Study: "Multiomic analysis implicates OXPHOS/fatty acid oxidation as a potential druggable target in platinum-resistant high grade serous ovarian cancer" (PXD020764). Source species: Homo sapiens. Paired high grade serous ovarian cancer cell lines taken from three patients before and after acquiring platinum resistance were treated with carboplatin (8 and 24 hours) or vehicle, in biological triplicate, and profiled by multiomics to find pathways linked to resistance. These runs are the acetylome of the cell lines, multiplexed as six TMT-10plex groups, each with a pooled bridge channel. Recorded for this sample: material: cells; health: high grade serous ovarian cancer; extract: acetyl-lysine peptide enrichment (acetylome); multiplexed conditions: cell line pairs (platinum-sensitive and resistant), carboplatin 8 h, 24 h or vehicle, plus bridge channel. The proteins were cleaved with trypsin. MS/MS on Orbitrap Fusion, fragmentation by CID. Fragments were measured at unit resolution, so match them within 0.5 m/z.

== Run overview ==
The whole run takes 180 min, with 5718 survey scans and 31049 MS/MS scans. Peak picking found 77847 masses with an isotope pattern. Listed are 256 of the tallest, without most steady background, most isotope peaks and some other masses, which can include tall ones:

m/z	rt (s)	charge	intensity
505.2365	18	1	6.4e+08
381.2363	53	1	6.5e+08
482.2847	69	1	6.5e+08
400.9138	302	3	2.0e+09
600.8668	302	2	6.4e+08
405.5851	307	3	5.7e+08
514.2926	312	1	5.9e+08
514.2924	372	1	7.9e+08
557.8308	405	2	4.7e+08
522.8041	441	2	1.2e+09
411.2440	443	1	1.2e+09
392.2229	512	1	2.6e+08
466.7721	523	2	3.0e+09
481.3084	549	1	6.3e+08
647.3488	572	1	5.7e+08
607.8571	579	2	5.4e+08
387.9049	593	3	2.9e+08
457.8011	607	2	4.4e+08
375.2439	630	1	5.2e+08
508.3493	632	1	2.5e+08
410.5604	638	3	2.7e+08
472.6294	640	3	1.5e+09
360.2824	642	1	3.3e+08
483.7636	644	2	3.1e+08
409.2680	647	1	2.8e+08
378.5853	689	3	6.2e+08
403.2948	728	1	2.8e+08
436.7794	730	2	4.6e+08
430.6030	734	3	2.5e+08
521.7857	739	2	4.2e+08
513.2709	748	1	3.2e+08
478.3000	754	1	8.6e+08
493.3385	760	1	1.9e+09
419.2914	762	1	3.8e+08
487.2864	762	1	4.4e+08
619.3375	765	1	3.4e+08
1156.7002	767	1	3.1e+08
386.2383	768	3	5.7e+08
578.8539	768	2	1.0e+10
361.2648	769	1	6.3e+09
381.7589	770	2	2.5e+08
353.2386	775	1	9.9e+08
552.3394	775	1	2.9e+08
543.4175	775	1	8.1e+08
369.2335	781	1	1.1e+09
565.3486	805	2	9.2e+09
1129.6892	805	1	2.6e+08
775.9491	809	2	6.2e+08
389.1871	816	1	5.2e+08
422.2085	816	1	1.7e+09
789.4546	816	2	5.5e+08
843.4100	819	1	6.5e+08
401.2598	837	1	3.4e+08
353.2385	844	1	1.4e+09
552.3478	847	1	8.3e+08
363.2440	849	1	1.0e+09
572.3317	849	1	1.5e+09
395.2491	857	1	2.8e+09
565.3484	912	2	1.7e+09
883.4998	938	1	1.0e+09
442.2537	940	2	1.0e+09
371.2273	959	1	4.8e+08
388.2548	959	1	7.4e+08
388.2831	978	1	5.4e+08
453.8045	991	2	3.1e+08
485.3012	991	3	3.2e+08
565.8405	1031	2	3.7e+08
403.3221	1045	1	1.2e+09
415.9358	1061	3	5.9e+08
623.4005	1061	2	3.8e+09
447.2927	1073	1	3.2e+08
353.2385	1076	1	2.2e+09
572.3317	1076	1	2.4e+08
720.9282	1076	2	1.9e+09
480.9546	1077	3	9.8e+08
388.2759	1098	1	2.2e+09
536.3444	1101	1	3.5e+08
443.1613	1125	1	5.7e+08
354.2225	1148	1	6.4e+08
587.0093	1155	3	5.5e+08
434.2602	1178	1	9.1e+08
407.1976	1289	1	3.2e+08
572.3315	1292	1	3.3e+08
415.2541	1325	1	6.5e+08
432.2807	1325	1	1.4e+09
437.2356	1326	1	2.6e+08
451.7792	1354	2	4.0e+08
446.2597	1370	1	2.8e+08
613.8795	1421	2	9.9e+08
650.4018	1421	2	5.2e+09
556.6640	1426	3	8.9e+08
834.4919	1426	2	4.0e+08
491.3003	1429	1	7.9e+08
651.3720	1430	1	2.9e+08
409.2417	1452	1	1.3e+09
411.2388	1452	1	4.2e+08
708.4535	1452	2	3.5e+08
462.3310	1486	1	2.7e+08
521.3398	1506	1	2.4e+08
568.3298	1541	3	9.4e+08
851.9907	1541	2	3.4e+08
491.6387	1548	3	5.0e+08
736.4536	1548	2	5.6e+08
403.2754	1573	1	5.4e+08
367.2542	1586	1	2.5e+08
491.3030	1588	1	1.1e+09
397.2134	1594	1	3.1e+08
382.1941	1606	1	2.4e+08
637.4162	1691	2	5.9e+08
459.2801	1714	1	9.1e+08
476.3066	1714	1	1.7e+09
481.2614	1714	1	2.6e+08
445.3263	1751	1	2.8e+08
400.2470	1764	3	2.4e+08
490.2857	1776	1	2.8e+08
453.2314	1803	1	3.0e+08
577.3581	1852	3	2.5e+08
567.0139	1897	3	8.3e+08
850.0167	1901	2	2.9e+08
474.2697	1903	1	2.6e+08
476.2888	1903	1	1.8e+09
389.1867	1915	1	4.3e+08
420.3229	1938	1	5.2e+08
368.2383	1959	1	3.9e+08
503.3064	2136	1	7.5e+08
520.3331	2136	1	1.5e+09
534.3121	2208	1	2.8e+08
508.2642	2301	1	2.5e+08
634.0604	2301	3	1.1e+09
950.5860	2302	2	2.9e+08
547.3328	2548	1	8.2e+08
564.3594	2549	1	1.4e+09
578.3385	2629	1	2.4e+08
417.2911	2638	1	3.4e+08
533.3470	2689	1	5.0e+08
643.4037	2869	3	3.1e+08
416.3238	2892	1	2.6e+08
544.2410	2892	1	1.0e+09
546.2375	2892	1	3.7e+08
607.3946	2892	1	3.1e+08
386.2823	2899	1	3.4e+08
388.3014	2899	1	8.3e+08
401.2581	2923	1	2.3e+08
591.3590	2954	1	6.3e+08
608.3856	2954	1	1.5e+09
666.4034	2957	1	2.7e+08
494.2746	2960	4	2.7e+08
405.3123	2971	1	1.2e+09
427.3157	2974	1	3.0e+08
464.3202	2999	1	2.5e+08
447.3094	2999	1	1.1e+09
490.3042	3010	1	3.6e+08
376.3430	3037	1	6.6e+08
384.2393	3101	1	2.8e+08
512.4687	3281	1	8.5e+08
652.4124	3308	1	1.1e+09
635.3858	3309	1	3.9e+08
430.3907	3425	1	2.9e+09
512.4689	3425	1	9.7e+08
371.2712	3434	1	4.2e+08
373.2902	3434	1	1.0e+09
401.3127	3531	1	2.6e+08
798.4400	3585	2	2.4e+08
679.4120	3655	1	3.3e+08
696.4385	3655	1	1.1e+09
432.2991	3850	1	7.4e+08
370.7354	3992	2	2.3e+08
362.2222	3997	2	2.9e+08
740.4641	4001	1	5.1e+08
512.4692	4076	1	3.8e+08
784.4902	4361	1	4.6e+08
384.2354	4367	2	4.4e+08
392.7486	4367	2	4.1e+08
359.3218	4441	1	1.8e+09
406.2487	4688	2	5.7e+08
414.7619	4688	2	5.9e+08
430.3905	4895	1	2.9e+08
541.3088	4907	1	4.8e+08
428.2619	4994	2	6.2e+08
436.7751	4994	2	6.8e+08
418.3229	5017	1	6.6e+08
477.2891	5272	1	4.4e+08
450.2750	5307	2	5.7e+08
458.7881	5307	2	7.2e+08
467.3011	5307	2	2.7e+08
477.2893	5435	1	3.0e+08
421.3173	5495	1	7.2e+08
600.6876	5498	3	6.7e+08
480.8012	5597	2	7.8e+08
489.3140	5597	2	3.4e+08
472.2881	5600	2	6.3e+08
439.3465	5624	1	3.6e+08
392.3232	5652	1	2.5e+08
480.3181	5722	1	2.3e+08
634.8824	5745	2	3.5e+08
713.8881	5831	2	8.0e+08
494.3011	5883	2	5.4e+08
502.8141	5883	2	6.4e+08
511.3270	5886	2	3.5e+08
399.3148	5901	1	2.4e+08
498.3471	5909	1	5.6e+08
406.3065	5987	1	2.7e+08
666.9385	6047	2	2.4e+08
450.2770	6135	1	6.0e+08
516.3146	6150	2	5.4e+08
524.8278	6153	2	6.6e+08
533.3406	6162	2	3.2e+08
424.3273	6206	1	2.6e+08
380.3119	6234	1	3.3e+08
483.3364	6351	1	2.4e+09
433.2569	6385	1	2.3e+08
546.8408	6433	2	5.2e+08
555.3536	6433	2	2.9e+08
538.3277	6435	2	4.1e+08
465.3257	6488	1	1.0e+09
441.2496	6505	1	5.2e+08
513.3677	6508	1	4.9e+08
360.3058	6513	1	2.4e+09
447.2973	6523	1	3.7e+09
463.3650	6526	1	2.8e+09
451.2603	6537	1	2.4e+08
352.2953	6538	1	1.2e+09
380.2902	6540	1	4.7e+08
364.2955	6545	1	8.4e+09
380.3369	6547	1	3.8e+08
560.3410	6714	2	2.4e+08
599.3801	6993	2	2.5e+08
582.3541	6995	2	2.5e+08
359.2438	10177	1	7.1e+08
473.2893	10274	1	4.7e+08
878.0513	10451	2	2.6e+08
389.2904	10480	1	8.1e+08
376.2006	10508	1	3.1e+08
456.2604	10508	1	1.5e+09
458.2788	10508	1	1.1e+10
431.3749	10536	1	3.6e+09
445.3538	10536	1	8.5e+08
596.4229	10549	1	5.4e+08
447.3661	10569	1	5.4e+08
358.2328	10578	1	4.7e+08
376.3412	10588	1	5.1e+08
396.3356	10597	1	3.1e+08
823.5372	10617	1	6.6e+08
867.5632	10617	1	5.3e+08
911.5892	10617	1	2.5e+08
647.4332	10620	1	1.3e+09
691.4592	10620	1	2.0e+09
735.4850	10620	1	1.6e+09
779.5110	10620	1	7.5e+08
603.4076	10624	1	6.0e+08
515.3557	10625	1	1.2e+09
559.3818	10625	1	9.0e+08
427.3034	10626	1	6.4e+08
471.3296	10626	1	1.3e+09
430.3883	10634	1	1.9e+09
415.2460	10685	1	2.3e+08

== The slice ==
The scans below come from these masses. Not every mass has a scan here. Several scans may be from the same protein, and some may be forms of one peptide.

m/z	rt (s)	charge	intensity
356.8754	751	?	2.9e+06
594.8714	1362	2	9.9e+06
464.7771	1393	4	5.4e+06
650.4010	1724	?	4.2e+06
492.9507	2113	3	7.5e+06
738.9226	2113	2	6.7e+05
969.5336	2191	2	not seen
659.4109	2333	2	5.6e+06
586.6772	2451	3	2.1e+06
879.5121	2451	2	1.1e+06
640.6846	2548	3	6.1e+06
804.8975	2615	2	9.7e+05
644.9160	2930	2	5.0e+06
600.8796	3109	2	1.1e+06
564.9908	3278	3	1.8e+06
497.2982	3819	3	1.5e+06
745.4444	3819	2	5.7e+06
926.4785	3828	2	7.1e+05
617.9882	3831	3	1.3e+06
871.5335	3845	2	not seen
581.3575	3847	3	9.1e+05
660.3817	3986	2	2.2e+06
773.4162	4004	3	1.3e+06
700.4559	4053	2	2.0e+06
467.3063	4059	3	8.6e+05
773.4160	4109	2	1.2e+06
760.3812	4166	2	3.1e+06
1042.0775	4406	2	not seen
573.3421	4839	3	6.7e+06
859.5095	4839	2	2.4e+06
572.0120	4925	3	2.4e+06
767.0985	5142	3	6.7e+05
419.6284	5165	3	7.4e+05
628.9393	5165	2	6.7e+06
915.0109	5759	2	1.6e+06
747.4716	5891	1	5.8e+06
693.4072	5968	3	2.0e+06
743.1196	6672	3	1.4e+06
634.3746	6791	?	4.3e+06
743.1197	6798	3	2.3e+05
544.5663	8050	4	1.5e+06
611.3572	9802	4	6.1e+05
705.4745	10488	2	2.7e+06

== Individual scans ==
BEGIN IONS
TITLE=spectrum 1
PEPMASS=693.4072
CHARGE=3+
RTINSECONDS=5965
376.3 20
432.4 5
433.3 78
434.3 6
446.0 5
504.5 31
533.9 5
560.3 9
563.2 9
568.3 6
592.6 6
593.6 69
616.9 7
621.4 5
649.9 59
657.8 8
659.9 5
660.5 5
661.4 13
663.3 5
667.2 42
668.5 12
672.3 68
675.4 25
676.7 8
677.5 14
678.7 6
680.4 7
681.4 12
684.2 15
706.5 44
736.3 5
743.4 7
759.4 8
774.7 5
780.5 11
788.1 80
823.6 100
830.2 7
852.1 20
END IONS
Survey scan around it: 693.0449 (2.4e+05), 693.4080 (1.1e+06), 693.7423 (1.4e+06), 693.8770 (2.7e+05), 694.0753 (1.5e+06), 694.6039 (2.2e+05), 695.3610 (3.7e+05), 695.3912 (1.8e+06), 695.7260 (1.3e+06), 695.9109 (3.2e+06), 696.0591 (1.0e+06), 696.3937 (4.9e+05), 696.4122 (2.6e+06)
What each peak is: b13++ (823.6); b12++ (788.1); y2+ (433.3); b9++ (593.6); b10++ (649.9); b11++ (706.5); y4+ (667.2); y3+ (504.5); b14++ (852.1); y1+ (376.3); y5+ (780.5); b3+ (563.2); b5+ (759.4); y2+ isotope (434.3)
Best hit: [TMT6plex]-DAFPVAGQK[Acetyl]LIYAGK[TMT6plex] 99%

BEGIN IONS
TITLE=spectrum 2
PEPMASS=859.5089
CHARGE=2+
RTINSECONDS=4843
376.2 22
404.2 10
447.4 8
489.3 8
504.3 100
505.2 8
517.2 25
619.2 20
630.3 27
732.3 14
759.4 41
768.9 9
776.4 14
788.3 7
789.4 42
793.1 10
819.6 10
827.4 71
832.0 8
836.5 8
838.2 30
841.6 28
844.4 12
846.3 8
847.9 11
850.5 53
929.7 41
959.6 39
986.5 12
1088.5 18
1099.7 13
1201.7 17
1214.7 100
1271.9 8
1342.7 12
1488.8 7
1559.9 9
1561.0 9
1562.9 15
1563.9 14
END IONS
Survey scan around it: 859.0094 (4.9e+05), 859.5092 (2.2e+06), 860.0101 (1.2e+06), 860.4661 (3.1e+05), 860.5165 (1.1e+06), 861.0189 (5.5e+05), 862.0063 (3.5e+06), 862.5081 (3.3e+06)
What each peak is: b9+ (1214.7); y3+ (504.3); parent-H2O++ (850.5); y6+ (789.4); b5+ (759.4); b6+ (929.7); y7+ (959.6); b4+ (630.3); b3+ (517.2); y1+ or a2+ (376.2); y4+ (619.2); y8+ (1088.5); y9+ (1201.7); y5+ (732.3); b8+ (1099.7); b7+ (986.5); b11+ (1342.7); b2+ (404.2); a3+ (489.3); y2+ (447.4); b10+ (1271.9); y3+ isotope (505.2)
Best hit: [TMT6plex]-SSLLEK[Acetyl]GLDGAK[TMT6plex] 99%

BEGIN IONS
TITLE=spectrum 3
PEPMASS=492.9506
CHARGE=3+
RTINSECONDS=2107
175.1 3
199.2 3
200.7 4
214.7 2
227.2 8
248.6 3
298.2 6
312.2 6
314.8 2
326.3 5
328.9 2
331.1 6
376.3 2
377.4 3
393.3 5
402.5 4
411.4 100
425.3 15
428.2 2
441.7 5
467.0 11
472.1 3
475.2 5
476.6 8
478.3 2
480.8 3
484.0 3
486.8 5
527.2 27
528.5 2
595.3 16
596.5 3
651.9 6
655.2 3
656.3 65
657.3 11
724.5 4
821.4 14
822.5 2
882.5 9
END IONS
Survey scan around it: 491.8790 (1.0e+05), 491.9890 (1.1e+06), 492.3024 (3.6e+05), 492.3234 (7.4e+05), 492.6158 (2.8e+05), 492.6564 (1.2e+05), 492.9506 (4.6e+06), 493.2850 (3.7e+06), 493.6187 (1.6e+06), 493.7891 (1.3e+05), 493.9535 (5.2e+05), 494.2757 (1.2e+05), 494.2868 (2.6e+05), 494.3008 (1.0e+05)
What each peak is: y7++ (411.4); b4+ (656.3); b3+ (527.2); y5+ (595.3); y3+ (425.3); y7+ (821.4); b4+ isotope (657.3); y8-H2O++ (467.0); b6+ (882.5); b10++ (651.9); y5++ (298.2); y2+ (312.2); b1+ (331.1); b6++ (441.7); y6+ (724.5); y5+ isotope (596.5); y1+ (175.1); y4++ (248.6); y4-H2O+ (478.3); y7+ isotope (822.5); b2+ (428.2)
Best hit: [TMT6plex]-TPVEPEVAIHR 99%

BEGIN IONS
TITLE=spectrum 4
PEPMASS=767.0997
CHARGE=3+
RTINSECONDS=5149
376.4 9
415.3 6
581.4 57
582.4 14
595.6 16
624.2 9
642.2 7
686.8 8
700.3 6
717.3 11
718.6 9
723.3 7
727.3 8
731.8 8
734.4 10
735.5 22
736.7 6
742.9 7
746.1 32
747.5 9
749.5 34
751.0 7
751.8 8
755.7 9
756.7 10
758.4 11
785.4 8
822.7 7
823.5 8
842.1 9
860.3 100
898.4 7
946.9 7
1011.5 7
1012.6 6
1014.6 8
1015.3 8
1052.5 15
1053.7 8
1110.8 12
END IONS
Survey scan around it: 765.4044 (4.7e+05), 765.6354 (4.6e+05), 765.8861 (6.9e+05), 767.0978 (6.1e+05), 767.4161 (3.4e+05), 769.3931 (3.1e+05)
What each peak is: b13++ (860.3); y5+ (581.4); y10++ (595.6); y9+ (1052.5); y5+ isotope (582.4); b8+ (1110.8); y13++ (758.4); b11++ (717.3); y15++ (842.1); b9++ (624.2); b5+ (785.4); b16++ (1014.6); y9+ isotope (1053.7); b6+ (898.4); b7+ (1011.5)
Best hit: [TMT6plex]-VQC[Carbamidomethyl]PALIVHGEK[Acetyl]DPLVPR 99%

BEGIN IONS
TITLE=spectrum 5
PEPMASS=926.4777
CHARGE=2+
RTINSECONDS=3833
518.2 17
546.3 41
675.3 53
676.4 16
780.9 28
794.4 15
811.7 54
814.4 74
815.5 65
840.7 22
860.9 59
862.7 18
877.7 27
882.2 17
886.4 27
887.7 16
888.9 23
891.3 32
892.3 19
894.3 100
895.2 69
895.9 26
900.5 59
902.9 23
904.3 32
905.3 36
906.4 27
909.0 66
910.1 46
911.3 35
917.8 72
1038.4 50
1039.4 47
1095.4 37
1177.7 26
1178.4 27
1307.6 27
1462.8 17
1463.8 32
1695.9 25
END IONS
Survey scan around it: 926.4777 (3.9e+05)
What each peak is: y7+ (814.4); parent-H2O++ (917.8); b4+ (675.3); b7+ (1038.4); b3+ (546.3); b6-H2O+ (891.3); a10+ (1307.6); y10+ (1177.7); b6-H2O+ isotope (892.3); a3+ (518.2); y13+ (1462.8); b4+ isotope (676.4); a5+ (794.4)
Best hit: [TMT6plex]-C[Carbamidomethyl]GVEFSEPSLATK[Acetyl]R 90%

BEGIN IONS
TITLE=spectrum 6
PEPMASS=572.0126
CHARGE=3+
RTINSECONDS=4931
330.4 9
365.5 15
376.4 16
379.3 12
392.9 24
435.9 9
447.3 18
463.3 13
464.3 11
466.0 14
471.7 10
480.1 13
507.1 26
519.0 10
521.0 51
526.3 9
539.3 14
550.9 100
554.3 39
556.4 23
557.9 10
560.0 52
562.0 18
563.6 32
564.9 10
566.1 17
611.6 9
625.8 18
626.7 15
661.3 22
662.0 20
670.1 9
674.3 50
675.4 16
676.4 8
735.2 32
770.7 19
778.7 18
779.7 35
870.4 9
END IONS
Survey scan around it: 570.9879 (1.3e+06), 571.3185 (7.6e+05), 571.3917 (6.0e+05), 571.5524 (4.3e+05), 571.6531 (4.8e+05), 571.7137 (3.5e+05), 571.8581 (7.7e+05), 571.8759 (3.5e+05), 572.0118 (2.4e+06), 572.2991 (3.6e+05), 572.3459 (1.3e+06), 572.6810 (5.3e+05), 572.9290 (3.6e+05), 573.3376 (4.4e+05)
What each peak is: b6++ (521.0); y6+ (674.3); b10++ (735.2); b9++ (661.3); b11++ (770.7); b8++ (625.8); parent-H2O+++ (566.1); y6+ isotope (675.4); b4++ (379.3); b5+ (870.4); b5++ (435.9)
Best hit: [TMT6plex]-LREELK[Acetyl]PIAFAR 99%

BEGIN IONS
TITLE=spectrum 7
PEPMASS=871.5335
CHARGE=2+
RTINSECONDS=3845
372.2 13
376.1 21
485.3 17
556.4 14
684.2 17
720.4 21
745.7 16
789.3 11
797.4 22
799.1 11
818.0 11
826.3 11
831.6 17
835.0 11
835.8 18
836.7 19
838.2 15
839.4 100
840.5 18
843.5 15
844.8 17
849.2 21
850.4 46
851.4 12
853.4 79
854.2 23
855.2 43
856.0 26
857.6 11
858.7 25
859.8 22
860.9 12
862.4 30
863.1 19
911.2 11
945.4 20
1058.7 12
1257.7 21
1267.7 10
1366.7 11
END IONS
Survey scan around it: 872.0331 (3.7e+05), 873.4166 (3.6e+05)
What each peak is: parent-H2O++ (862.4); b6+ (797.4); y1+ (376.1); y9+ (1257.7); y6+ (945.4); b5+ (684.2); y5+ (831.6); b3+ (485.3); b4+ (556.4); b2+ (372.2); y7+ (1058.7); b11+ (1366.7); b10+ (1267.7)
Best hit: [TMT6plex]-AAIAQLNGK[Acetyl]EVK[TMT6plex] 99%

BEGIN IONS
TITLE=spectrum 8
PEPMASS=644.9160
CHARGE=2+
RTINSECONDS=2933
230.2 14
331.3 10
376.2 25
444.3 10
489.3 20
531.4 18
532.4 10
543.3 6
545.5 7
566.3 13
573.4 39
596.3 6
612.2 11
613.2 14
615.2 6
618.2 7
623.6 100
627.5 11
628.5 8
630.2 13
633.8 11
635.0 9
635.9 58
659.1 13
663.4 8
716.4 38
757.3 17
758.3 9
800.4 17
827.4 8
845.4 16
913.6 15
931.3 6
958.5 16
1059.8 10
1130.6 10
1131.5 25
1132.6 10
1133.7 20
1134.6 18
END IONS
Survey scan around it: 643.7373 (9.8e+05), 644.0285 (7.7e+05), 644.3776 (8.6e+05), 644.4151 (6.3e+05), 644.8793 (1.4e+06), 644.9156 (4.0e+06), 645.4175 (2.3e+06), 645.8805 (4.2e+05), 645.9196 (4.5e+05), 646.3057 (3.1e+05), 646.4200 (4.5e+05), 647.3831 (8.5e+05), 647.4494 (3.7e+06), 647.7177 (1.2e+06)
What each peak is: parent-H2O++ (635.9); b3+ (573.4); y4+ (716.4); y1+ (376.2); y2+ (489.3); b5+ (800.4); y5+ (845.4); y6+ (958.5); b6+ (913.6); b4+ (630.2); b4-H2O+ (612.2); b1+ (331.3); b2+ (444.3); y5-H2O+ (827.4); a3+ (545.5)
Best hit: [TMT6plex]-TLEGK[Acetyl]LK[TMT6plex] 99%

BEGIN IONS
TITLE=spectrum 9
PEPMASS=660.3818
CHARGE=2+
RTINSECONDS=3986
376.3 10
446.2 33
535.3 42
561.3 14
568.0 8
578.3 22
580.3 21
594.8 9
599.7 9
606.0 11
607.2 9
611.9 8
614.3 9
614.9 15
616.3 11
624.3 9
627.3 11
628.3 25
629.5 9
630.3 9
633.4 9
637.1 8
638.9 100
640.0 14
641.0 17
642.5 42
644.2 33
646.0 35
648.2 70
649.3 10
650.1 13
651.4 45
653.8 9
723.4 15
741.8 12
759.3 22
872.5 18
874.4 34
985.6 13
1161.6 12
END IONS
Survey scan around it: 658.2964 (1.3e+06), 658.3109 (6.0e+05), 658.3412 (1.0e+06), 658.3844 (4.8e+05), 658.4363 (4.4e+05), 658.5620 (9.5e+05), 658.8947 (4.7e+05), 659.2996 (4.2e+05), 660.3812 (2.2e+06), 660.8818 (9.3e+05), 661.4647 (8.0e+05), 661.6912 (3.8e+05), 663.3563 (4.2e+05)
What each peak is: parent-H2O++ (651.4); y7+ (874.4); b2+ (446.2); b4-H2O+ (628.3); b5+ (759.3); b6+ (872.5); y4+ (561.3); b7+ (985.6); b4-H2O+ isotope (629.5)
Best hit: [TMT6plex]-TDTVLILC[Carbamidomethyl]R 99%

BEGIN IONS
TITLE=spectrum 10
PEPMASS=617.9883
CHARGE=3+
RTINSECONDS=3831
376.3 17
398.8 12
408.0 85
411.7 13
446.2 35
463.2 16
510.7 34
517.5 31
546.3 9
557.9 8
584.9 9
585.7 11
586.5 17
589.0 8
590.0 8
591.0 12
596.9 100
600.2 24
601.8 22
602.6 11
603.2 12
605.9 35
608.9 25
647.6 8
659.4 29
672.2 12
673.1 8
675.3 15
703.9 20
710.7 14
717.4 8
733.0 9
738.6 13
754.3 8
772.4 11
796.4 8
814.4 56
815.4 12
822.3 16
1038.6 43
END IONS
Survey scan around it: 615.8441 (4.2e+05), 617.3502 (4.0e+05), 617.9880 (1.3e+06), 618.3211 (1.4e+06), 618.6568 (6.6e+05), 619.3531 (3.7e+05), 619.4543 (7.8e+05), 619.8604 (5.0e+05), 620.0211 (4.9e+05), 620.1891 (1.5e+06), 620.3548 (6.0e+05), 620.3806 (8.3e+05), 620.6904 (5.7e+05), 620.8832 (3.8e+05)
Same neutral mass as scan 5, in a different charge state and at about the same time. Recurring here: that scan's b3+, b4+, b7+ and y7+.
What each peak is: y7++ (408.0); y7+ (814.4); b7+ (1038.6); y3+ (446.2); b7-H2O++ (510.7); b10-H2O++ (659.4); b5+ (822.3); b4+ (675.3); y7+ isotope (815.4); b3+ (546.3); y7-H2O+ (796.4); b12++ (754.3); y6+ (717.4)
Best hit: [TMT6plex]-C[Carbamidomethyl]GVEFSEPSLATK[Acetyl]R 99%

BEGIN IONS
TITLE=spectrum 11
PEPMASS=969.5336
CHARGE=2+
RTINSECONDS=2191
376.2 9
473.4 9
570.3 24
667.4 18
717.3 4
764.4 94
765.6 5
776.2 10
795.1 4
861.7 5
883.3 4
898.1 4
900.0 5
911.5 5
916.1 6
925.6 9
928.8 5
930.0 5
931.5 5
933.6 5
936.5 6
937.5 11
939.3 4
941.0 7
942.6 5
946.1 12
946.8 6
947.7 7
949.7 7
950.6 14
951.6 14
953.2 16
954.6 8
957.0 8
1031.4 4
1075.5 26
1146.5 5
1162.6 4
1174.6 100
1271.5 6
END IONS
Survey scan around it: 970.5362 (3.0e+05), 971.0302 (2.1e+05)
What each peak is: b9+ (1174.6); y5+ (764.4); b8+ (1075.5); y3+ (570.3); y4+ (667.4); b7+ (946.1); b6+ (776.2); y1+ (376.2); y2+ (473.4); b10+ (1271.5); a9+ (1146.5); y5+ isotope (765.6); y8+ (1162.6)
Best hit: [TMT6plex]-ESSGGEK[Acetyl]EVPPPPK[TMT6plex] 99%

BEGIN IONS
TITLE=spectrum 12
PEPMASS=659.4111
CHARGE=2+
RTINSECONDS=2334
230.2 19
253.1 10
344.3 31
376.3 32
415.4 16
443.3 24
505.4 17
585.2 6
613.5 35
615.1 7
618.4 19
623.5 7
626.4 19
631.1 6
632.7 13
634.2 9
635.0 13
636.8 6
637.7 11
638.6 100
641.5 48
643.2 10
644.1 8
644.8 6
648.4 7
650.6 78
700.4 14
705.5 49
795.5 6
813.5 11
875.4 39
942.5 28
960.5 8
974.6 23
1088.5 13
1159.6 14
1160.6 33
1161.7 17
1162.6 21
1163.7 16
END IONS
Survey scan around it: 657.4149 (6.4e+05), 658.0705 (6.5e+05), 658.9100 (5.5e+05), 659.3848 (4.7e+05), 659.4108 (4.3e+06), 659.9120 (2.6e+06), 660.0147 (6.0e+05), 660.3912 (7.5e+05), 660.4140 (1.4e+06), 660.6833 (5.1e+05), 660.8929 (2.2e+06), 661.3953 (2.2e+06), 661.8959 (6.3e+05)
What each peak is: parent-H2O++ (650.6); y4+ (705.5); y5+ (875.4); b3+ (613.5); y1+ (376.3); b1+ (344.3); b6+ (942.5); b2+ (443.3); y6+ (974.6); y3+ (618.4); y2+ (505.4); a2+ (415.4); b4+ (700.4); b5+ (813.5); b5-H2O+ (795.5)
Best hit: [TMT6plex]-NVK[Acetyl]SLEK[TMT6plex] 99%

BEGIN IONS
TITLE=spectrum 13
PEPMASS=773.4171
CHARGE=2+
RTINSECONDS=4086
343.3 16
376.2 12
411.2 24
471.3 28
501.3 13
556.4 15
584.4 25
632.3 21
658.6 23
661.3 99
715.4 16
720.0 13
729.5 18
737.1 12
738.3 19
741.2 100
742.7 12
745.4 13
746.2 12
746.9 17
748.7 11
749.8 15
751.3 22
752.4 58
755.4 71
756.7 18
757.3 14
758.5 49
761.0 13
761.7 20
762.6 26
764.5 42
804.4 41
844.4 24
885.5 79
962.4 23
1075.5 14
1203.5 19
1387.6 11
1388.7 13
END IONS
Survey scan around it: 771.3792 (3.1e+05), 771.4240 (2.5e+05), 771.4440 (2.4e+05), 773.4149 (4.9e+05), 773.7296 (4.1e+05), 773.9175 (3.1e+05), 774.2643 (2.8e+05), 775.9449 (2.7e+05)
What each peak is: y6+ (661.3); b5+ (885.5); b4-H2O+ (752.4); parent-H2O++ (764.5); b2+ (471.3); b3+ (584.4); y8+ (962.4); y10+ (1203.5); b1+ (343.3); a3+ (556.4); y9+ (1075.5)
Best hit: [TMT6plex]-LQIWDTAGQER 40%; or [TMT6plex]-LQLWDTAGQER 40%; or [TMT6plex]-IQLWDTAGQER 5%
Mass alone cannot separate the I and L versions.

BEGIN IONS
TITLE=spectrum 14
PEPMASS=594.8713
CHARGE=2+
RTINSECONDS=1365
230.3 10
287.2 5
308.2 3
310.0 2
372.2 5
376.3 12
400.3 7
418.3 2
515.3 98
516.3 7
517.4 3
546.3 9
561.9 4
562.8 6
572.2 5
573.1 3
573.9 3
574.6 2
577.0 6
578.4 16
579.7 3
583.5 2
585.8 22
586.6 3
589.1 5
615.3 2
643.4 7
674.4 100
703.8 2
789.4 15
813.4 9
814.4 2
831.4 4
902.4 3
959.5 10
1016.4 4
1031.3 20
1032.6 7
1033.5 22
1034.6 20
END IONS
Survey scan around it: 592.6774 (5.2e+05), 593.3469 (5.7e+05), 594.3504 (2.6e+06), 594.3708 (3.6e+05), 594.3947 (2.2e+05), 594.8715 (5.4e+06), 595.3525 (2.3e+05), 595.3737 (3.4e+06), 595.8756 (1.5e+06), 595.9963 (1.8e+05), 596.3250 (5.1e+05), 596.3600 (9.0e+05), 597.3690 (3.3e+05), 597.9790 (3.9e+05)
What each peak is: y4+ (674.4); b3+ (515.3); parent-H2O++ (585.8); y5+ (789.4); y1+ (376.3); y2+ (546.3); b6+ (813.4); b3+ isotope (516.3); b2+ (400.3); b5+ (643.4); a2+ (372.2); b1+ (287.2); b4+ (572.2); b6+ isotope (814.4)
Best hit: [TMT6plex]-GLDGAK[Acetyl]K[TMT6plex] 99%

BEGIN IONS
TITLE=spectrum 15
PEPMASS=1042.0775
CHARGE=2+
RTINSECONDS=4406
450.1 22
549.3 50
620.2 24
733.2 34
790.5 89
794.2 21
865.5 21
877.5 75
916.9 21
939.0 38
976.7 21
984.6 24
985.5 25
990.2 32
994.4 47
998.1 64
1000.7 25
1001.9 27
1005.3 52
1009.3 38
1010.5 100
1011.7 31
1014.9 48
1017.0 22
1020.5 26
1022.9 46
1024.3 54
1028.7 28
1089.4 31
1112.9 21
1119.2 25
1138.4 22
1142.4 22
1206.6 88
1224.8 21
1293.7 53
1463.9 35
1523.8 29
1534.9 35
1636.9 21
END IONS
What each peak is: b5+ (790.5); y9+ (1206.6); b6+ (877.5); y10+ (1293.7); b3+ (549.3); y7+ (994.4); y12+ (1534.9); y11+ (1463.9); b12+ (1523.8); b4+ (620.2); b2+ (450.1); b13+ (1636.9); y6+ (865.5)
Best hit: [TMT6plex]-GYVAK[Acetyl]SPDEAYAIAK[TMT6plex] 99%

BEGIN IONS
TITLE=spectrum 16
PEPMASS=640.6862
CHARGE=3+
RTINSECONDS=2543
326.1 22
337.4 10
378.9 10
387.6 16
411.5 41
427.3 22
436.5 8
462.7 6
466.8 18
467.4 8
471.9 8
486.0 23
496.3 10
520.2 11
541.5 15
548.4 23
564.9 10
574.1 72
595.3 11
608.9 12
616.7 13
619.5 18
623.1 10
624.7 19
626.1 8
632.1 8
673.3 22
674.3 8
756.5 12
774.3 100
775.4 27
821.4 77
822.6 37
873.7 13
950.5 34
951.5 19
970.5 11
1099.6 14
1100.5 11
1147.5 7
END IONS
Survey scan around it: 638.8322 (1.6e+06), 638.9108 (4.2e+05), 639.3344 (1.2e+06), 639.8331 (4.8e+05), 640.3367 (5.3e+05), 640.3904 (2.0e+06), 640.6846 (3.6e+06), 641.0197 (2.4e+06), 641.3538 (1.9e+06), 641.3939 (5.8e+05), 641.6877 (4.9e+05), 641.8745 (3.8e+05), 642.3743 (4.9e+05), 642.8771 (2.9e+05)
Against scan 3, this peptide measures about 443.21 Da heavier. Recurring here: that scan's y5+, y7+ and y7++. Moved by the same mass, divided by the ion's charge: scan 3's b1+ to 774.3 (b5+ here), b3+ to 970.5 (b7+ here), b4+ to 1099.6 (b8+ here), b10++ to 873.7 (b14++ here).
What each peak is: b5+ (774.3); y7+ (821.4); y10++ (574.1); y7++ (411.5); y7+ isotope (822.6); y8+ (950.5); b5+ isotope (775.4); b7++ (486.0); b4+ (673.3); y11++ (624.7); y8+ isotope (951.5); y8-H2O++ (466.8); b5++ (387.6); b8-H2O++ (541.5); b8+ (1099.6); b14++ (873.7); b7+ (970.5); y5+ (595.3); b8+ isotope (1100.5); y4+ (496.3); y10-H2O++ (564.9); b4++ (337.4); b4+ isotope (674.3); b6++ (436.5)
Best hit: [TMT6plex]-DTGK[Acetyl]TPVEPEVAIHR 99%

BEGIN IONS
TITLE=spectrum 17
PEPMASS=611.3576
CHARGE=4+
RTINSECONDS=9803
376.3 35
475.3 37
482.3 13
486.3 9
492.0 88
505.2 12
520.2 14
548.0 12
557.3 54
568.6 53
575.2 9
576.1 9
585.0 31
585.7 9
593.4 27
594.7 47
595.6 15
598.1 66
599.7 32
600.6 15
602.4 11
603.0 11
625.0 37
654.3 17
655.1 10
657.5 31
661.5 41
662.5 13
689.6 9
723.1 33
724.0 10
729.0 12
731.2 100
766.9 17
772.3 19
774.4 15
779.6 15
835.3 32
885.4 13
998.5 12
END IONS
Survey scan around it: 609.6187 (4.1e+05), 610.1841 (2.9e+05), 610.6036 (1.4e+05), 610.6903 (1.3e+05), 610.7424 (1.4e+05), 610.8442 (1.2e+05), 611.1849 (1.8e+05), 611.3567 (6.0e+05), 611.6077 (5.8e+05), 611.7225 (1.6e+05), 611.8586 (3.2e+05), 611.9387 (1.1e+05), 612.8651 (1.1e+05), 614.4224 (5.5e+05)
What each peak is: b10++ (731.2); y6++ (492.0); y8++ (598.1); b12+++ (557.3); b7++ (568.6); b13+++ (594.7); y3+ (661.5); y2+ (475.3); b8++ (625.0); y1+ (376.3); y10++ (723.1); y14+++ (657.5); b4+ (772.3); y9++ (654.3); b11++ (766.9); y4+ (774.4); y11++ (779.6); y11+++ (520.2); b5+ (885.4); y10+++ (482.3); y3+ isotope (662.5); b6+ (998.5)
Best hit: [TMT6plex]-QDWLILHIPDAHLWVK[TMT6plex] 99%

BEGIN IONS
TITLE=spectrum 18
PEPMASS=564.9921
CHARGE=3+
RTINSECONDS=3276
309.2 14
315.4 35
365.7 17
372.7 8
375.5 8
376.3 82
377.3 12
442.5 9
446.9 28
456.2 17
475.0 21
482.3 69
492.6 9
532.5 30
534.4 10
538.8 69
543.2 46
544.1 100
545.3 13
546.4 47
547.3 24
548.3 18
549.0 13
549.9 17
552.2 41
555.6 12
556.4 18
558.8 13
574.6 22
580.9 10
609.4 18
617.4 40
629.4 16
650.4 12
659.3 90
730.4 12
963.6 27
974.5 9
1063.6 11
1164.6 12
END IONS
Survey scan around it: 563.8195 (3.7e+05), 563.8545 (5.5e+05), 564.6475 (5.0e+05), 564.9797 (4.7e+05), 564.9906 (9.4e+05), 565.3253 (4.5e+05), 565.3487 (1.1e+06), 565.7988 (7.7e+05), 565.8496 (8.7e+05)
What each peak is: b10++ (659.3); y1+ (376.3); b8++ (538.8); b7++ (482.3); y2+ (546.4); y3+ (617.4); b6++ (446.9); b7+ (963.6); b9++ or y8-NH3++ (574.6); y3++ (309.2); y1+ isotope (377.3); y4+ (730.4); y8+ (1164.6); b10-H2O++ (650.4)
Best hit: [TMT6plex]-SPDEAYAIAK[Acetyl]K[TMT6plex] 99%

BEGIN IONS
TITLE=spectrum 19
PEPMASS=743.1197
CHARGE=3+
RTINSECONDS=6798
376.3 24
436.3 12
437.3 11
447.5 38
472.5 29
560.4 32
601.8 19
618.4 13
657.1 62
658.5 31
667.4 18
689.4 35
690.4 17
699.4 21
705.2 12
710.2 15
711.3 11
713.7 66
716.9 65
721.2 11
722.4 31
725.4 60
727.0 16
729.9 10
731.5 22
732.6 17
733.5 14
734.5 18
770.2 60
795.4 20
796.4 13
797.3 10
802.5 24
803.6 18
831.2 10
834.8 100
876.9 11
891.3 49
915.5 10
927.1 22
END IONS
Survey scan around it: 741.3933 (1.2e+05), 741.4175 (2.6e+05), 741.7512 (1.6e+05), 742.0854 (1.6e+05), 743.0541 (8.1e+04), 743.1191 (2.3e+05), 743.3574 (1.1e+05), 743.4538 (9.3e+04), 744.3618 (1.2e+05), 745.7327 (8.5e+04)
What each peak is: b12++ (834.8); b10++ (713.7); b9++ (657.1); b11++ (770.2); b13++ (891.3); y4+ (689.4); y3+ (560.4); b6++ (472.5); y1+ (376.3); y5+ (802.5); y4+ isotope (690.4); b14+++ (618.4); y6+ or a6+ (915.5)
Best hit: [TMT6plex]-RLTDLDK[Acetyl]AQLLEIAK[TMT6plex] 99%

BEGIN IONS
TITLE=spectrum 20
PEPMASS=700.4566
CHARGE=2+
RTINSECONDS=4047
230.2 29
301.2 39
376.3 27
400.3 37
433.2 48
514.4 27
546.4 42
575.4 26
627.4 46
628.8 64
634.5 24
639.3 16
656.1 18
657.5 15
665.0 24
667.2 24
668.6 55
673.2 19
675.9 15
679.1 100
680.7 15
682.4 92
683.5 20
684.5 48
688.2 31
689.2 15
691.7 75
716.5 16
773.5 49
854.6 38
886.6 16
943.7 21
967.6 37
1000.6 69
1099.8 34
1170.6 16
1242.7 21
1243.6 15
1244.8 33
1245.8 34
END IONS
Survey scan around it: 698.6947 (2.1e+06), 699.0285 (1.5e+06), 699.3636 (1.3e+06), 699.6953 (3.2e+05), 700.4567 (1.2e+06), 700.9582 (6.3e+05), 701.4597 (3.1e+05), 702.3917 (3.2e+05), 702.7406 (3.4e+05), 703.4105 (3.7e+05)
What each peak is: parent-H2O++ (691.7); y8+ (1000.6); y5+ (773.5); y2+ (433.2); b6+ (684.5); b5+ (627.4); y3+ (546.4); b1+ (301.2); b7+ (854.6); b2+ (400.3); b8+ (967.6); y9+ (1099.8); b4+ (514.4); y1+ (376.3); y7+ (943.7); y6+ (886.6); y4+ (716.5)
Best hit: [TMT6plex]-AVGGLGK[Acetyl]LGK[TMT6plex] 99%

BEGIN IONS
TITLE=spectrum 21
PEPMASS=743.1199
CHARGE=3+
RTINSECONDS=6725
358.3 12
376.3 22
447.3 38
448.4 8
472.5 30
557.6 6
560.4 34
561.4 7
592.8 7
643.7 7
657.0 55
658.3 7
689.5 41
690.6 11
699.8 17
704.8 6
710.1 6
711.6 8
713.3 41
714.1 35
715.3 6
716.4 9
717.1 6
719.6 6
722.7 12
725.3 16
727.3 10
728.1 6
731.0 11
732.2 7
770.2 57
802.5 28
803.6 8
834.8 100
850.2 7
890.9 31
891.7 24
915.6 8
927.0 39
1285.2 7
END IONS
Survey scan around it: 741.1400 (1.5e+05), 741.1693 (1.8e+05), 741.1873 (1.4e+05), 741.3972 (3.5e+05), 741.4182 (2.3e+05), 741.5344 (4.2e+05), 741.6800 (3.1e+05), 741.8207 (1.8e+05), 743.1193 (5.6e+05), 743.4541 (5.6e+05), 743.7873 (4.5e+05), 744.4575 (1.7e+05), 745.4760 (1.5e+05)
Same precursor as scan 19. Shared peaks include that scan's b10++, b11++, b12++, b13++, y1+, y3+, y4+ and y5+.
What each peak is: b12++ (834.8); b11++ (770.2); b9++ (657.0); b10++ (713.3); y4+ (689.5); b14++ (927.0); y2+ (447.3); y3+ (560.4); b13++ (890.9); b6++ (472.5); y5+ (802.5); y1+ (376.3); y4+ isotope (690.6); y6+ (915.6); y5+ isotope (803.6); y2+ isotope (448.4); y3+ isotope (561.4); b8++ (592.8); b7++ (557.6)
Best hit: [TMT6plex]-RLTDLDK[Acetyl]AQLLEIAK[TMT6plex] 99%

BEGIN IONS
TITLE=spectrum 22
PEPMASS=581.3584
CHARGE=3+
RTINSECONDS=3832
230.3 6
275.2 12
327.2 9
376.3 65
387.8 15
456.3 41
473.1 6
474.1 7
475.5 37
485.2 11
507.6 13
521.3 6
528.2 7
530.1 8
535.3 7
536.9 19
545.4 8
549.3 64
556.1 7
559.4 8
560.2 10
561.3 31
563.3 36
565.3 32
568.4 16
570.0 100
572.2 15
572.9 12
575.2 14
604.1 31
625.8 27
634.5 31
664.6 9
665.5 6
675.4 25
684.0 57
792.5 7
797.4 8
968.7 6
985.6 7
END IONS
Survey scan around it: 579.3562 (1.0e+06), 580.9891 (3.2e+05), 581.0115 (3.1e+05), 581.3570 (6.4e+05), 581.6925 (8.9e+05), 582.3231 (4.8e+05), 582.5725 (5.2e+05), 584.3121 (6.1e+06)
Same neutral mass as scan 7, at another charge and at about the same time. The peaks in common include scan 7's b3+, b6+ and y1+.
What each peak is: b9++ (570.0); y1+ (376.3); b11++ (684.0); b7++ (456.3); y3+ (604.1); b10++ (634.5); b10-NH3++ or b10-H2O++ (625.8); b11-NH3++ or b11-H2O++ (675.4); y4++ (387.8); parent-H2O+++ (575.2); b3+ (485.2); b6+ (797.4); y7++ (530.1); a4+ (528.2); y6++ (473.1); b8+ (968.7)
Best hit: [TMT6plex]-AAIAQLNGK[Acetyl]EVK[TMT6plex] 99%

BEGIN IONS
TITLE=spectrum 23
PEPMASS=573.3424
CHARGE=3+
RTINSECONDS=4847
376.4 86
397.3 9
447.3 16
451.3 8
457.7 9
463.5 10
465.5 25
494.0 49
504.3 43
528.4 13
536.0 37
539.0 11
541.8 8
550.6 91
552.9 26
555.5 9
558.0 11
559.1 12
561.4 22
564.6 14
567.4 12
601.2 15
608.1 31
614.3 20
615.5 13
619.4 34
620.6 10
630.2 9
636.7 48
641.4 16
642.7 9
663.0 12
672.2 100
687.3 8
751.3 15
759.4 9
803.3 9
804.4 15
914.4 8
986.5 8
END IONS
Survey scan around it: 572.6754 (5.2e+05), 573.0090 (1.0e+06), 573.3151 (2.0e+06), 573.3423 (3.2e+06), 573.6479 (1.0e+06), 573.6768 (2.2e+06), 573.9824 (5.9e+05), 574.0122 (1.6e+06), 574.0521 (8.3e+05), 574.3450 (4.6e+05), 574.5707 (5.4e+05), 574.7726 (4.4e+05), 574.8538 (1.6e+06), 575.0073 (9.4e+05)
The same neutral mass as scan 2, at another charge and at about the same time. The peaks in common include scan 2's b5+, b7+, y2+, y3+ and y4+.
What each peak is: b11++ (672.2); b8++ (550.6); y1+ (376.4); b7++ (494.0); b10++ (636.7); y3+ (504.3); y4+ (619.4); b9++ (608.1); b6++ (465.5); y2+ (447.3); y9++ or y4-H2O+ (601.2); parent-H2O+++ (567.4); b11-H2O++ (663.0); b5+ (759.4); b7+ (986.5)
Best hit: [TMT6plex]-SSLLEK[Acetyl]GLDGAK[TMT6plex] 99%

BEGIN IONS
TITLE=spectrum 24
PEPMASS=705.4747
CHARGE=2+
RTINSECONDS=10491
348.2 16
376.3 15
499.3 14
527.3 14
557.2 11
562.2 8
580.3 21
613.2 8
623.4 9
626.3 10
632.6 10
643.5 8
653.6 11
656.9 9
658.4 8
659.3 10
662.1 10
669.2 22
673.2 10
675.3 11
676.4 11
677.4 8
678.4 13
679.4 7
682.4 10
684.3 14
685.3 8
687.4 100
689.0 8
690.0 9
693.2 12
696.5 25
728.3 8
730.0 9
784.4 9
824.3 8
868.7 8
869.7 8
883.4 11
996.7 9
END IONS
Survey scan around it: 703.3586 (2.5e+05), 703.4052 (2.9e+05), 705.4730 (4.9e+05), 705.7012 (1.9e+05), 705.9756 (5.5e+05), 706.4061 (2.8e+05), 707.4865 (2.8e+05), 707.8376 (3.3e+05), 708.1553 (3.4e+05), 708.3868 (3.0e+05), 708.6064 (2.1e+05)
What each peak is: parent-H2O++ (696.5); a3+ (499.3); b3+ (527.3); y8+ (883.4); b4+ (626.3); y7+ (784.4); y9+ (996.7)
Best hit: [TMT6plex]-ALLVVVNALLR 98%

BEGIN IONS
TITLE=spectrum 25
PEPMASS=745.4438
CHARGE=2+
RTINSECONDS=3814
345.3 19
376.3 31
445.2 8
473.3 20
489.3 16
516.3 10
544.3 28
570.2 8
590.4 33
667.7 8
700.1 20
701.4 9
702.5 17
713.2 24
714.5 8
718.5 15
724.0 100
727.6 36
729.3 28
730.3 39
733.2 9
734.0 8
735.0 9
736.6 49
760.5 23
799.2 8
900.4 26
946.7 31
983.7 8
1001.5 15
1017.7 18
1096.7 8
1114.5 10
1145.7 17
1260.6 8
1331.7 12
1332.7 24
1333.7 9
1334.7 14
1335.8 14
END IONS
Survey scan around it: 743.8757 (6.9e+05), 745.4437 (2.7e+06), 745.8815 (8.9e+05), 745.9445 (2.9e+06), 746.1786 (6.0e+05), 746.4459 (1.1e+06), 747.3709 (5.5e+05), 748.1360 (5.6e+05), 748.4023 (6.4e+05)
What each peak is: parent-H2O++ (736.6); b4+ (730.3); y3+ (590.4); y1+ (376.3); y5+ (946.7); b3+ (544.3); b5+ (900.4); y4+ (760.5); b2+ (473.3); b1+ (345.3); y6+ (1017.7); y7+ (1145.7); y2+ (489.3); b6+ (1001.5); b7+ (1114.5); a3+ (516.3); b7-H2O+ (1096.7); a2+ (445.2); b6-H2O+ (983.7)
Best hit: [TMT6plex]-DQAWK[Acetyl]TLK[TMT6plex] 99%

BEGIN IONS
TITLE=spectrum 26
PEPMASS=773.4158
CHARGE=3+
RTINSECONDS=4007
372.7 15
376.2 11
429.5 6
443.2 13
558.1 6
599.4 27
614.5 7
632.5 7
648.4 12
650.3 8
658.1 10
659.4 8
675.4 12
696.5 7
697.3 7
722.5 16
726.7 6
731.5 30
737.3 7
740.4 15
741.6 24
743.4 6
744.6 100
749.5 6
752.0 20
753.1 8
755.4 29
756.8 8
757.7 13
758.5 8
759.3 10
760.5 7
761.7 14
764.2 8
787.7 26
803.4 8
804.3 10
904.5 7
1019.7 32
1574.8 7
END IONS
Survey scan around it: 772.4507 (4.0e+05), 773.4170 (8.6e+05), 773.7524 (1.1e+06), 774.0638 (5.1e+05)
What each peak is: y4+ (744.6); b7+ (1019.7); b11++ (731.5); b12++ (787.7); b11-H2O++ (722.5); y4++ (372.7); b4+ (675.4); y1+ (376.2); b10-H2O++ (658.1); y9++ (650.3); y11++ (758.5); b5+ (803.4); b6+ (904.5); b12+ (1574.8); y4-H2O+ (726.7); y5++ (429.5); y11-H2O++ (749.5)
Best hit: [TMT6plex]-C[Carbamidomethyl]VSVQTDPTDEIPTK[Acetyl]K[TMT6plex] 90%

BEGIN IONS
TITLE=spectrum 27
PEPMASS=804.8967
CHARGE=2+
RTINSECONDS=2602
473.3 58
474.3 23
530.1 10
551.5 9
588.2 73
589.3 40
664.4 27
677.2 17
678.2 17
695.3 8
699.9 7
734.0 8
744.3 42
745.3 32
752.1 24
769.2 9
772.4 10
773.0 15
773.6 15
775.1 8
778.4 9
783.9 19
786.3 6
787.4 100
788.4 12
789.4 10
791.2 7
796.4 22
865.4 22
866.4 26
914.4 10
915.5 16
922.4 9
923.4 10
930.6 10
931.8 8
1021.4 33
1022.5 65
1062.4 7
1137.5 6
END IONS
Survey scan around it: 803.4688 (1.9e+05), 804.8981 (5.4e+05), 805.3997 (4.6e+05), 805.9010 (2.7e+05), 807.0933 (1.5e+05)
What each peak is: y5+ (588.2); y4+ (473.3); y7+ (744.3); b9+ (1021.4); y4+ isotope (474.3); b7+ (865.4); y8+ (914.4); b5-H2O+ (530.1); b8+ (922.4); b6+ (695.3)
Best hit: [Acetyl]-TTTTTFK[Acetyl]GVDPNSR 90%

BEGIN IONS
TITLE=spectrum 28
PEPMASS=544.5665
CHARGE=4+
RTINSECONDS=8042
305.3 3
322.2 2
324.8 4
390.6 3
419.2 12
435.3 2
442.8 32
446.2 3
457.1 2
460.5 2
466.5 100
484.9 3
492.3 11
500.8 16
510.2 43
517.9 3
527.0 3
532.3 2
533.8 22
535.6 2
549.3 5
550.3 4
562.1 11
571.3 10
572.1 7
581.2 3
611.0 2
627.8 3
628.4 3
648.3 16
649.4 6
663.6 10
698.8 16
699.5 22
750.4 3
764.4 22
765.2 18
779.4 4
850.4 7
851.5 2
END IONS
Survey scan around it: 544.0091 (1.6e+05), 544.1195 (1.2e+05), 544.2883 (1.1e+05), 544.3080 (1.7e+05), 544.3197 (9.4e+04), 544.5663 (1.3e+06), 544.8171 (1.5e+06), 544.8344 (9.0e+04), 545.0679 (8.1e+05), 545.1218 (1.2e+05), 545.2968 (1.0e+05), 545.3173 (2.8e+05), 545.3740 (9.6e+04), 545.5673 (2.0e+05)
What each peak is: b11+++ (466.5); b12+++ (510.2); b10+++ (442.8); b12++ or a5+ (764.4); y6+ (648.3); b11++ (698.8); b9+++ (419.2); b14+++ (562.1); y4+ (492.3); b8++ (571.3); b10++ (663.6); y8+ (850.4); y6+ isotope (649.4); y5+ (549.3); y7+ (779.4); b9++ (627.8); y10++ (517.9); y8+ isotope (851.5); y5-NH3+ (532.3); y2+ (322.2); y3+ (435.3)
Best hit: [TMT6plex]-VQPTHVIHLAAMVGGLFR 99%

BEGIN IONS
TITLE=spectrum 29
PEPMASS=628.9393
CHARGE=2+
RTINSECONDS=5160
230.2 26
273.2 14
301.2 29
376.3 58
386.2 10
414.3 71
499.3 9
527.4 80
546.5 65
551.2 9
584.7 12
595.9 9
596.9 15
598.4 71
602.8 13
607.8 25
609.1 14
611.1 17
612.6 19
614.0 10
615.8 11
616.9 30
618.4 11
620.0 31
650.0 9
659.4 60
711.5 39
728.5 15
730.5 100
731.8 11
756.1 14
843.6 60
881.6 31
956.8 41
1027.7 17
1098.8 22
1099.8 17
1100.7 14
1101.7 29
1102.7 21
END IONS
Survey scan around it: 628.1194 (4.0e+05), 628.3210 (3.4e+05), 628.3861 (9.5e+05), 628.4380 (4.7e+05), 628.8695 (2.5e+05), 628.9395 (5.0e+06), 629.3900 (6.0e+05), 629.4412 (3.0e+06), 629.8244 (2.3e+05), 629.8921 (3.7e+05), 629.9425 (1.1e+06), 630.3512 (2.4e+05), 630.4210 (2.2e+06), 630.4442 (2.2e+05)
What each peak is: y4+ (730.5); b3+ (527.4); b4+ (598.4); b2+ (414.3); y2+ (546.5); y5+ (843.6); y3+ (659.4); y1+ (376.3); y6+ (956.8); b5+ (711.5); b6+ (881.6); parent-H2O++ (620.0); b1+ (301.2); a1+ (273.2); a2+ (386.2); a3+ (499.3)
Best hit: [TMT6plex]-ALLALK[Acetyl]K[TMT6plex] 90%; or [TMT6plex]-ALIALK[Acetyl]K[TMT6plex] 5%
Mass alone cannot separate the I and L versions.

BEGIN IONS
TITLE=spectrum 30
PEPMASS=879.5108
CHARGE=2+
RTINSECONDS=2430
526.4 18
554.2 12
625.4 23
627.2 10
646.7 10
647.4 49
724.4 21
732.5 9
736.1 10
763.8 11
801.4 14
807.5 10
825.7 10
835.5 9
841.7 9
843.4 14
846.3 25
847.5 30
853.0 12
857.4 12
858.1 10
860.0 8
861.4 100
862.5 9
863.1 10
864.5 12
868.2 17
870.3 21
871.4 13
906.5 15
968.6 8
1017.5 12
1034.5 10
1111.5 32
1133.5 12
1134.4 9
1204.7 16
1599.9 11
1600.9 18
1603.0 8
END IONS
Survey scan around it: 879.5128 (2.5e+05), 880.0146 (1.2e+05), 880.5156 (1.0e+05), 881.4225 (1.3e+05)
What each peak is: y3+ (647.4); b10+ (1111.5); b5+ (625.4); b6+ (724.4); parent-H2O++ (870.3); a4+ (526.4); y9+ (1204.7); y6+ (906.5); y5-H2O+ (801.4); y8+ (1133.5); y7-NH3+ (1017.5); b4+ (554.2); y7+ (1034.5); y8+ isotope (1134.4); b7-NH3+ (835.5); a9+ (968.6)
Best hit: [TMT6plex]-GPGLAVQSGDK[Acetyl]TK[TMT6plex] 99%

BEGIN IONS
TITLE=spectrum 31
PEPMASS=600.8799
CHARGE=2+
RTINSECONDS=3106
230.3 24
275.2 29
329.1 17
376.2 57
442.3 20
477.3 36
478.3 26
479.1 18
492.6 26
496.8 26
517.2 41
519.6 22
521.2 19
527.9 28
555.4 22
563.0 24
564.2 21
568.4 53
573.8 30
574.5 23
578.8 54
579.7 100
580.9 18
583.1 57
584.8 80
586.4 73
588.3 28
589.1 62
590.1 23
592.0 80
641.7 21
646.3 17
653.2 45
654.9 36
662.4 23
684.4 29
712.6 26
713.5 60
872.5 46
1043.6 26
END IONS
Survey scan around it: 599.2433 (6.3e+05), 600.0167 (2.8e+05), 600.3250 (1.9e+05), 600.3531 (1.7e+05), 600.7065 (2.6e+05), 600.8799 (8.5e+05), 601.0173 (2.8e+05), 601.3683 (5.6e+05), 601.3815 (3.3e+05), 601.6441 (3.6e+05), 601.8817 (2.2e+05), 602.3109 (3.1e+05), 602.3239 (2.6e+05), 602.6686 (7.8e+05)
What each peak is: parent-H2O++ (592.0); y7+ (872.5); y4+ (517.2); b4+ (684.4); b3+ (555.4); b2+ (442.3); y5+ (646.3); b1+ (329.1)
Best hit: [TMT6plex]-VLLEK[Acetyl]ATR 90%

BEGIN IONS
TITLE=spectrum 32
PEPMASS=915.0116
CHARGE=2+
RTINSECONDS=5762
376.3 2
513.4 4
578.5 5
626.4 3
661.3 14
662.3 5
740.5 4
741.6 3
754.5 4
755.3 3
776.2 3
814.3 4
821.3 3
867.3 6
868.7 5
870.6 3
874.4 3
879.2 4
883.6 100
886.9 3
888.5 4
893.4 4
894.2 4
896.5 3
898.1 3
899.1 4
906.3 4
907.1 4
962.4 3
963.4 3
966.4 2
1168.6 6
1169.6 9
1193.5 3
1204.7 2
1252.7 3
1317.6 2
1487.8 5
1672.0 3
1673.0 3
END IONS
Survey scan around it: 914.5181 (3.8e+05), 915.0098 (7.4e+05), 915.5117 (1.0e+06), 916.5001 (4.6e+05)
What each peak is: y6+ (661.3); b7+ (1168.6); y6+ isotope (662.3); b4+ (754.5); b2+ (513.4); y7+ (776.2); b3+ (626.4); b8-NH3+ (1252.7); y8+ (962.4)
Best hit: [TMT6plex]-IK[Acetyl]LQIWDTAGQER 70%; or [TMT6plex]-IK[Acetyl]IQLWDTAGQER 15%; or [TMT6plex]-IK[Acetyl]LQLWDTAGQER 15%
Mass alone cannot separate the I and L versions.

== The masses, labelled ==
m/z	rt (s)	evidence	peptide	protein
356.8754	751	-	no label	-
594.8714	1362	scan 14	[TMT6plex]-GLDGAK[Acetyl]K[TMT6plex]	DCD, a contaminant
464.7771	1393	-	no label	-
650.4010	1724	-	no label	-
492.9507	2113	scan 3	[TMT6plex]-TPVEPEVAIHR	RPS20
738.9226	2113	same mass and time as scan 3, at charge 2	[TMT6plex]-TPVEPEVAIHR	RPS20
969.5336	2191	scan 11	[TMT6plex]-ESSGGEK[Acetyl]EVPPPPK[TMT6plex]	SON
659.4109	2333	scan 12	[TMT6plex]-NVK[Acetyl]SLEK[TMT6plex]	RPS20
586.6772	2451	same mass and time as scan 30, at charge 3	[TMT6plex]-GPGLAVQSGDK[Acetyl]TK[TMT6plex]	RBM14
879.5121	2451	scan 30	[TMT6plex]-GPGLAVQSGDK[Acetyl]TK[TMT6plex]	RBM14
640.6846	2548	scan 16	[TMT6plex]-DTGK[Acetyl]TPVEPEVAIHR	RPS20
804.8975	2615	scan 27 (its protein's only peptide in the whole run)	[Acetyl]-TTTTTFK[Acetyl]GVDPNSR	JPT1 (rests on one peptide)
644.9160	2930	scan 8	[TMT6plex]-TLEGK[Acetyl]LK[TMT6plex]	NELFE
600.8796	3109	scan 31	[TMT6plex]-VLLEK[Acetyl]ATR	CACYBP
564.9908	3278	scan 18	[TMT6plex]-SPDEAYAIAK[Acetyl]K[TMT6plex]	SUCLA2
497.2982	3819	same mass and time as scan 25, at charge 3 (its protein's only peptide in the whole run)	[TMT6plex]-DQAWK[Acetyl]TLK[TMT6plex]	TADA3 (rests on one peptide)
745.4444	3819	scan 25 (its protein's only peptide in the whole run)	[TMT6plex]-DQAWK[Acetyl]TLK[TMT6plex]	TADA3 (rests on one peptide)
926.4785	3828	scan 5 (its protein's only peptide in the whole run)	[TMT6plex]-C[Carbamidomethyl]GVEFSEPSLATK[Acetyl]R	MIDEAS (rests on one peptide)
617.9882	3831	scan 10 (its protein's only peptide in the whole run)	[TMT6plex]-C[Carbamidomethyl]GVEFSEPSLATK[Acetyl]R	MIDEAS (rests on one peptide)
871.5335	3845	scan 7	[TMT6plex]-AAIAQLNGK[Acetyl]EVK[TMT6plex]	RBM14
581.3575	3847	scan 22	[TMT6plex]-AAIAQLNGK[Acetyl]EVK[TMT6plex]	RBM14
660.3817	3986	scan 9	[TMT6plex]-TDTVLILC[Carbamidomethyl]R	CACYBP
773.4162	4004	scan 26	[TMT6plex]-C[Carbamidomethyl]VSVQTDPTDEIPTK[Acetyl]K[TMT6plex]	SON
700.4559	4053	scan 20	[TMT6plex]-AVGGLGK[Acetyl]LGK[TMT6plex]	DCD, a contaminant
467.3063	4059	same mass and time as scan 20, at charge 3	[TMT6plex]-AVGGLGK[Acetyl]LGK[TMT6plex]	DCD, a contaminant
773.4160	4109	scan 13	[TMT6plex]-LQIWDTAGQER (I or L uncertain)	RAB8A (or a close relative)
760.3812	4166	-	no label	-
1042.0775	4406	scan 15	[TMT6plex]-GYVAK[Acetyl]SPDEAYAIAK[TMT6plex]	SUCLA2
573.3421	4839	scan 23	[TMT6plex]-SSLLEK[Acetyl]GLDGAK[TMT6plex]	DCD, a contaminant
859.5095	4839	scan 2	[TMT6plex]-SSLLEK[Acetyl]GLDGAK[TMT6plex]	DCD, a contaminant
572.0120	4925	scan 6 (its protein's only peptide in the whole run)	[TMT6plex]-LREELK[Acetyl]PIAFAR	DBT (rests on one peptide)
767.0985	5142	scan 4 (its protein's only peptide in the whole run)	[TMT6plex]-VQC[Carbamidomethyl]PALIVHGEK[Acetyl]DPLVPR	BPHL (rests on one peptide)
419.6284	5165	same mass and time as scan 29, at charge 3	[TMT6plex]-ALLALK[Acetyl]K[TMT6plex]	NELFE (or a close relative)
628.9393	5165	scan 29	[TMT6plex]-ALLALK[Acetyl]K[TMT6plex]	NELFE (or a close relative)
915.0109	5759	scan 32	[TMT6plex]-IK[Acetyl]LQIWDTAGQER (I or L uncertain)	RAB8A (or a close relative)
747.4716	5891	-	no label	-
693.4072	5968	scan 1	[TMT6plex]-DAFPVAGQK[Acetyl]LIYAGK[TMT6plex]	RAD23B (or a close relative)
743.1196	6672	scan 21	[TMT6plex]-RLTDLDK[Acetyl]AQLLEIAK[TMT6plex]	SON
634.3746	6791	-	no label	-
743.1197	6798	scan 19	[TMT6plex]-RLTDLDK[Acetyl]AQLLEIAK[TMT6plex]	SON
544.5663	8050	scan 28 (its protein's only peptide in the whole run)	[TMT6plex]-VQPTHVIHLAAMVGGLFR	GFUS (rests on one peptide)
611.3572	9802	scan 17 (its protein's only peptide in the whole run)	[TMT6plex]-QDWLILHIPDAHLWVK[TMT6plex]	DAP3 (rests on one peptide)
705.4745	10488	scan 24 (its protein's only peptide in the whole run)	[TMT6plex]-ALLVVVNALLR	PXMP4 (rests on one peptide)

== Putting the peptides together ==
- Scans 2, 14, 20 and 23: 3 peptides of Dermcidin (DCD, P81605), a common contaminant. These scans cover residues 63-85 of its 110 residues.
- Scans 3, 12 and 16: 3 peptides of Small ribosomal subunit protein uS10 (RPS20, P60866). These scans cover residues 5-19 and 28-34 of its 119 residues.
- Scans 7, 22 and 30: 2 peptides of RNA-binding protein 14 (RBM14, Q96PK6). These scans cover residues 127-138 and 154-166 of its 669 residues.
- Scans 8 and 29: 2 peptides of Negative elongation factor E (NELFE, P18615). These scans cover residues 28-34 and 91-97 of its 380 residues. 1 of the peptides could also come from a close relative.
- Scans 9 and 31: 2 peptides of Calcyclin-binding protein (CACYBP, Q9HB71). These scans cover residues 15-22 and 147-155 of its 228 residues.
- Scans 11, 19, 21 and 26: 3 peptides of Protein SON (SON, P18583). These scans cover residues 92-107, 1700-1713 and 2049-2063 of its 2426 residues.
- Scans 13 and 32: 2 peptides of Ras-related protein Rab-8A (RAB8A, P61006). These scans cover residues 57-69 of its 207 residues. Each could also come from a close relative.
- Scans 15 and 18: 2 peptides of Succinate--CoA ligase [ADP-forming] subunit beta, mitochondrial (SUCLA2, Q9P2R7). These scans cover residues 74-89 of its 463 residues.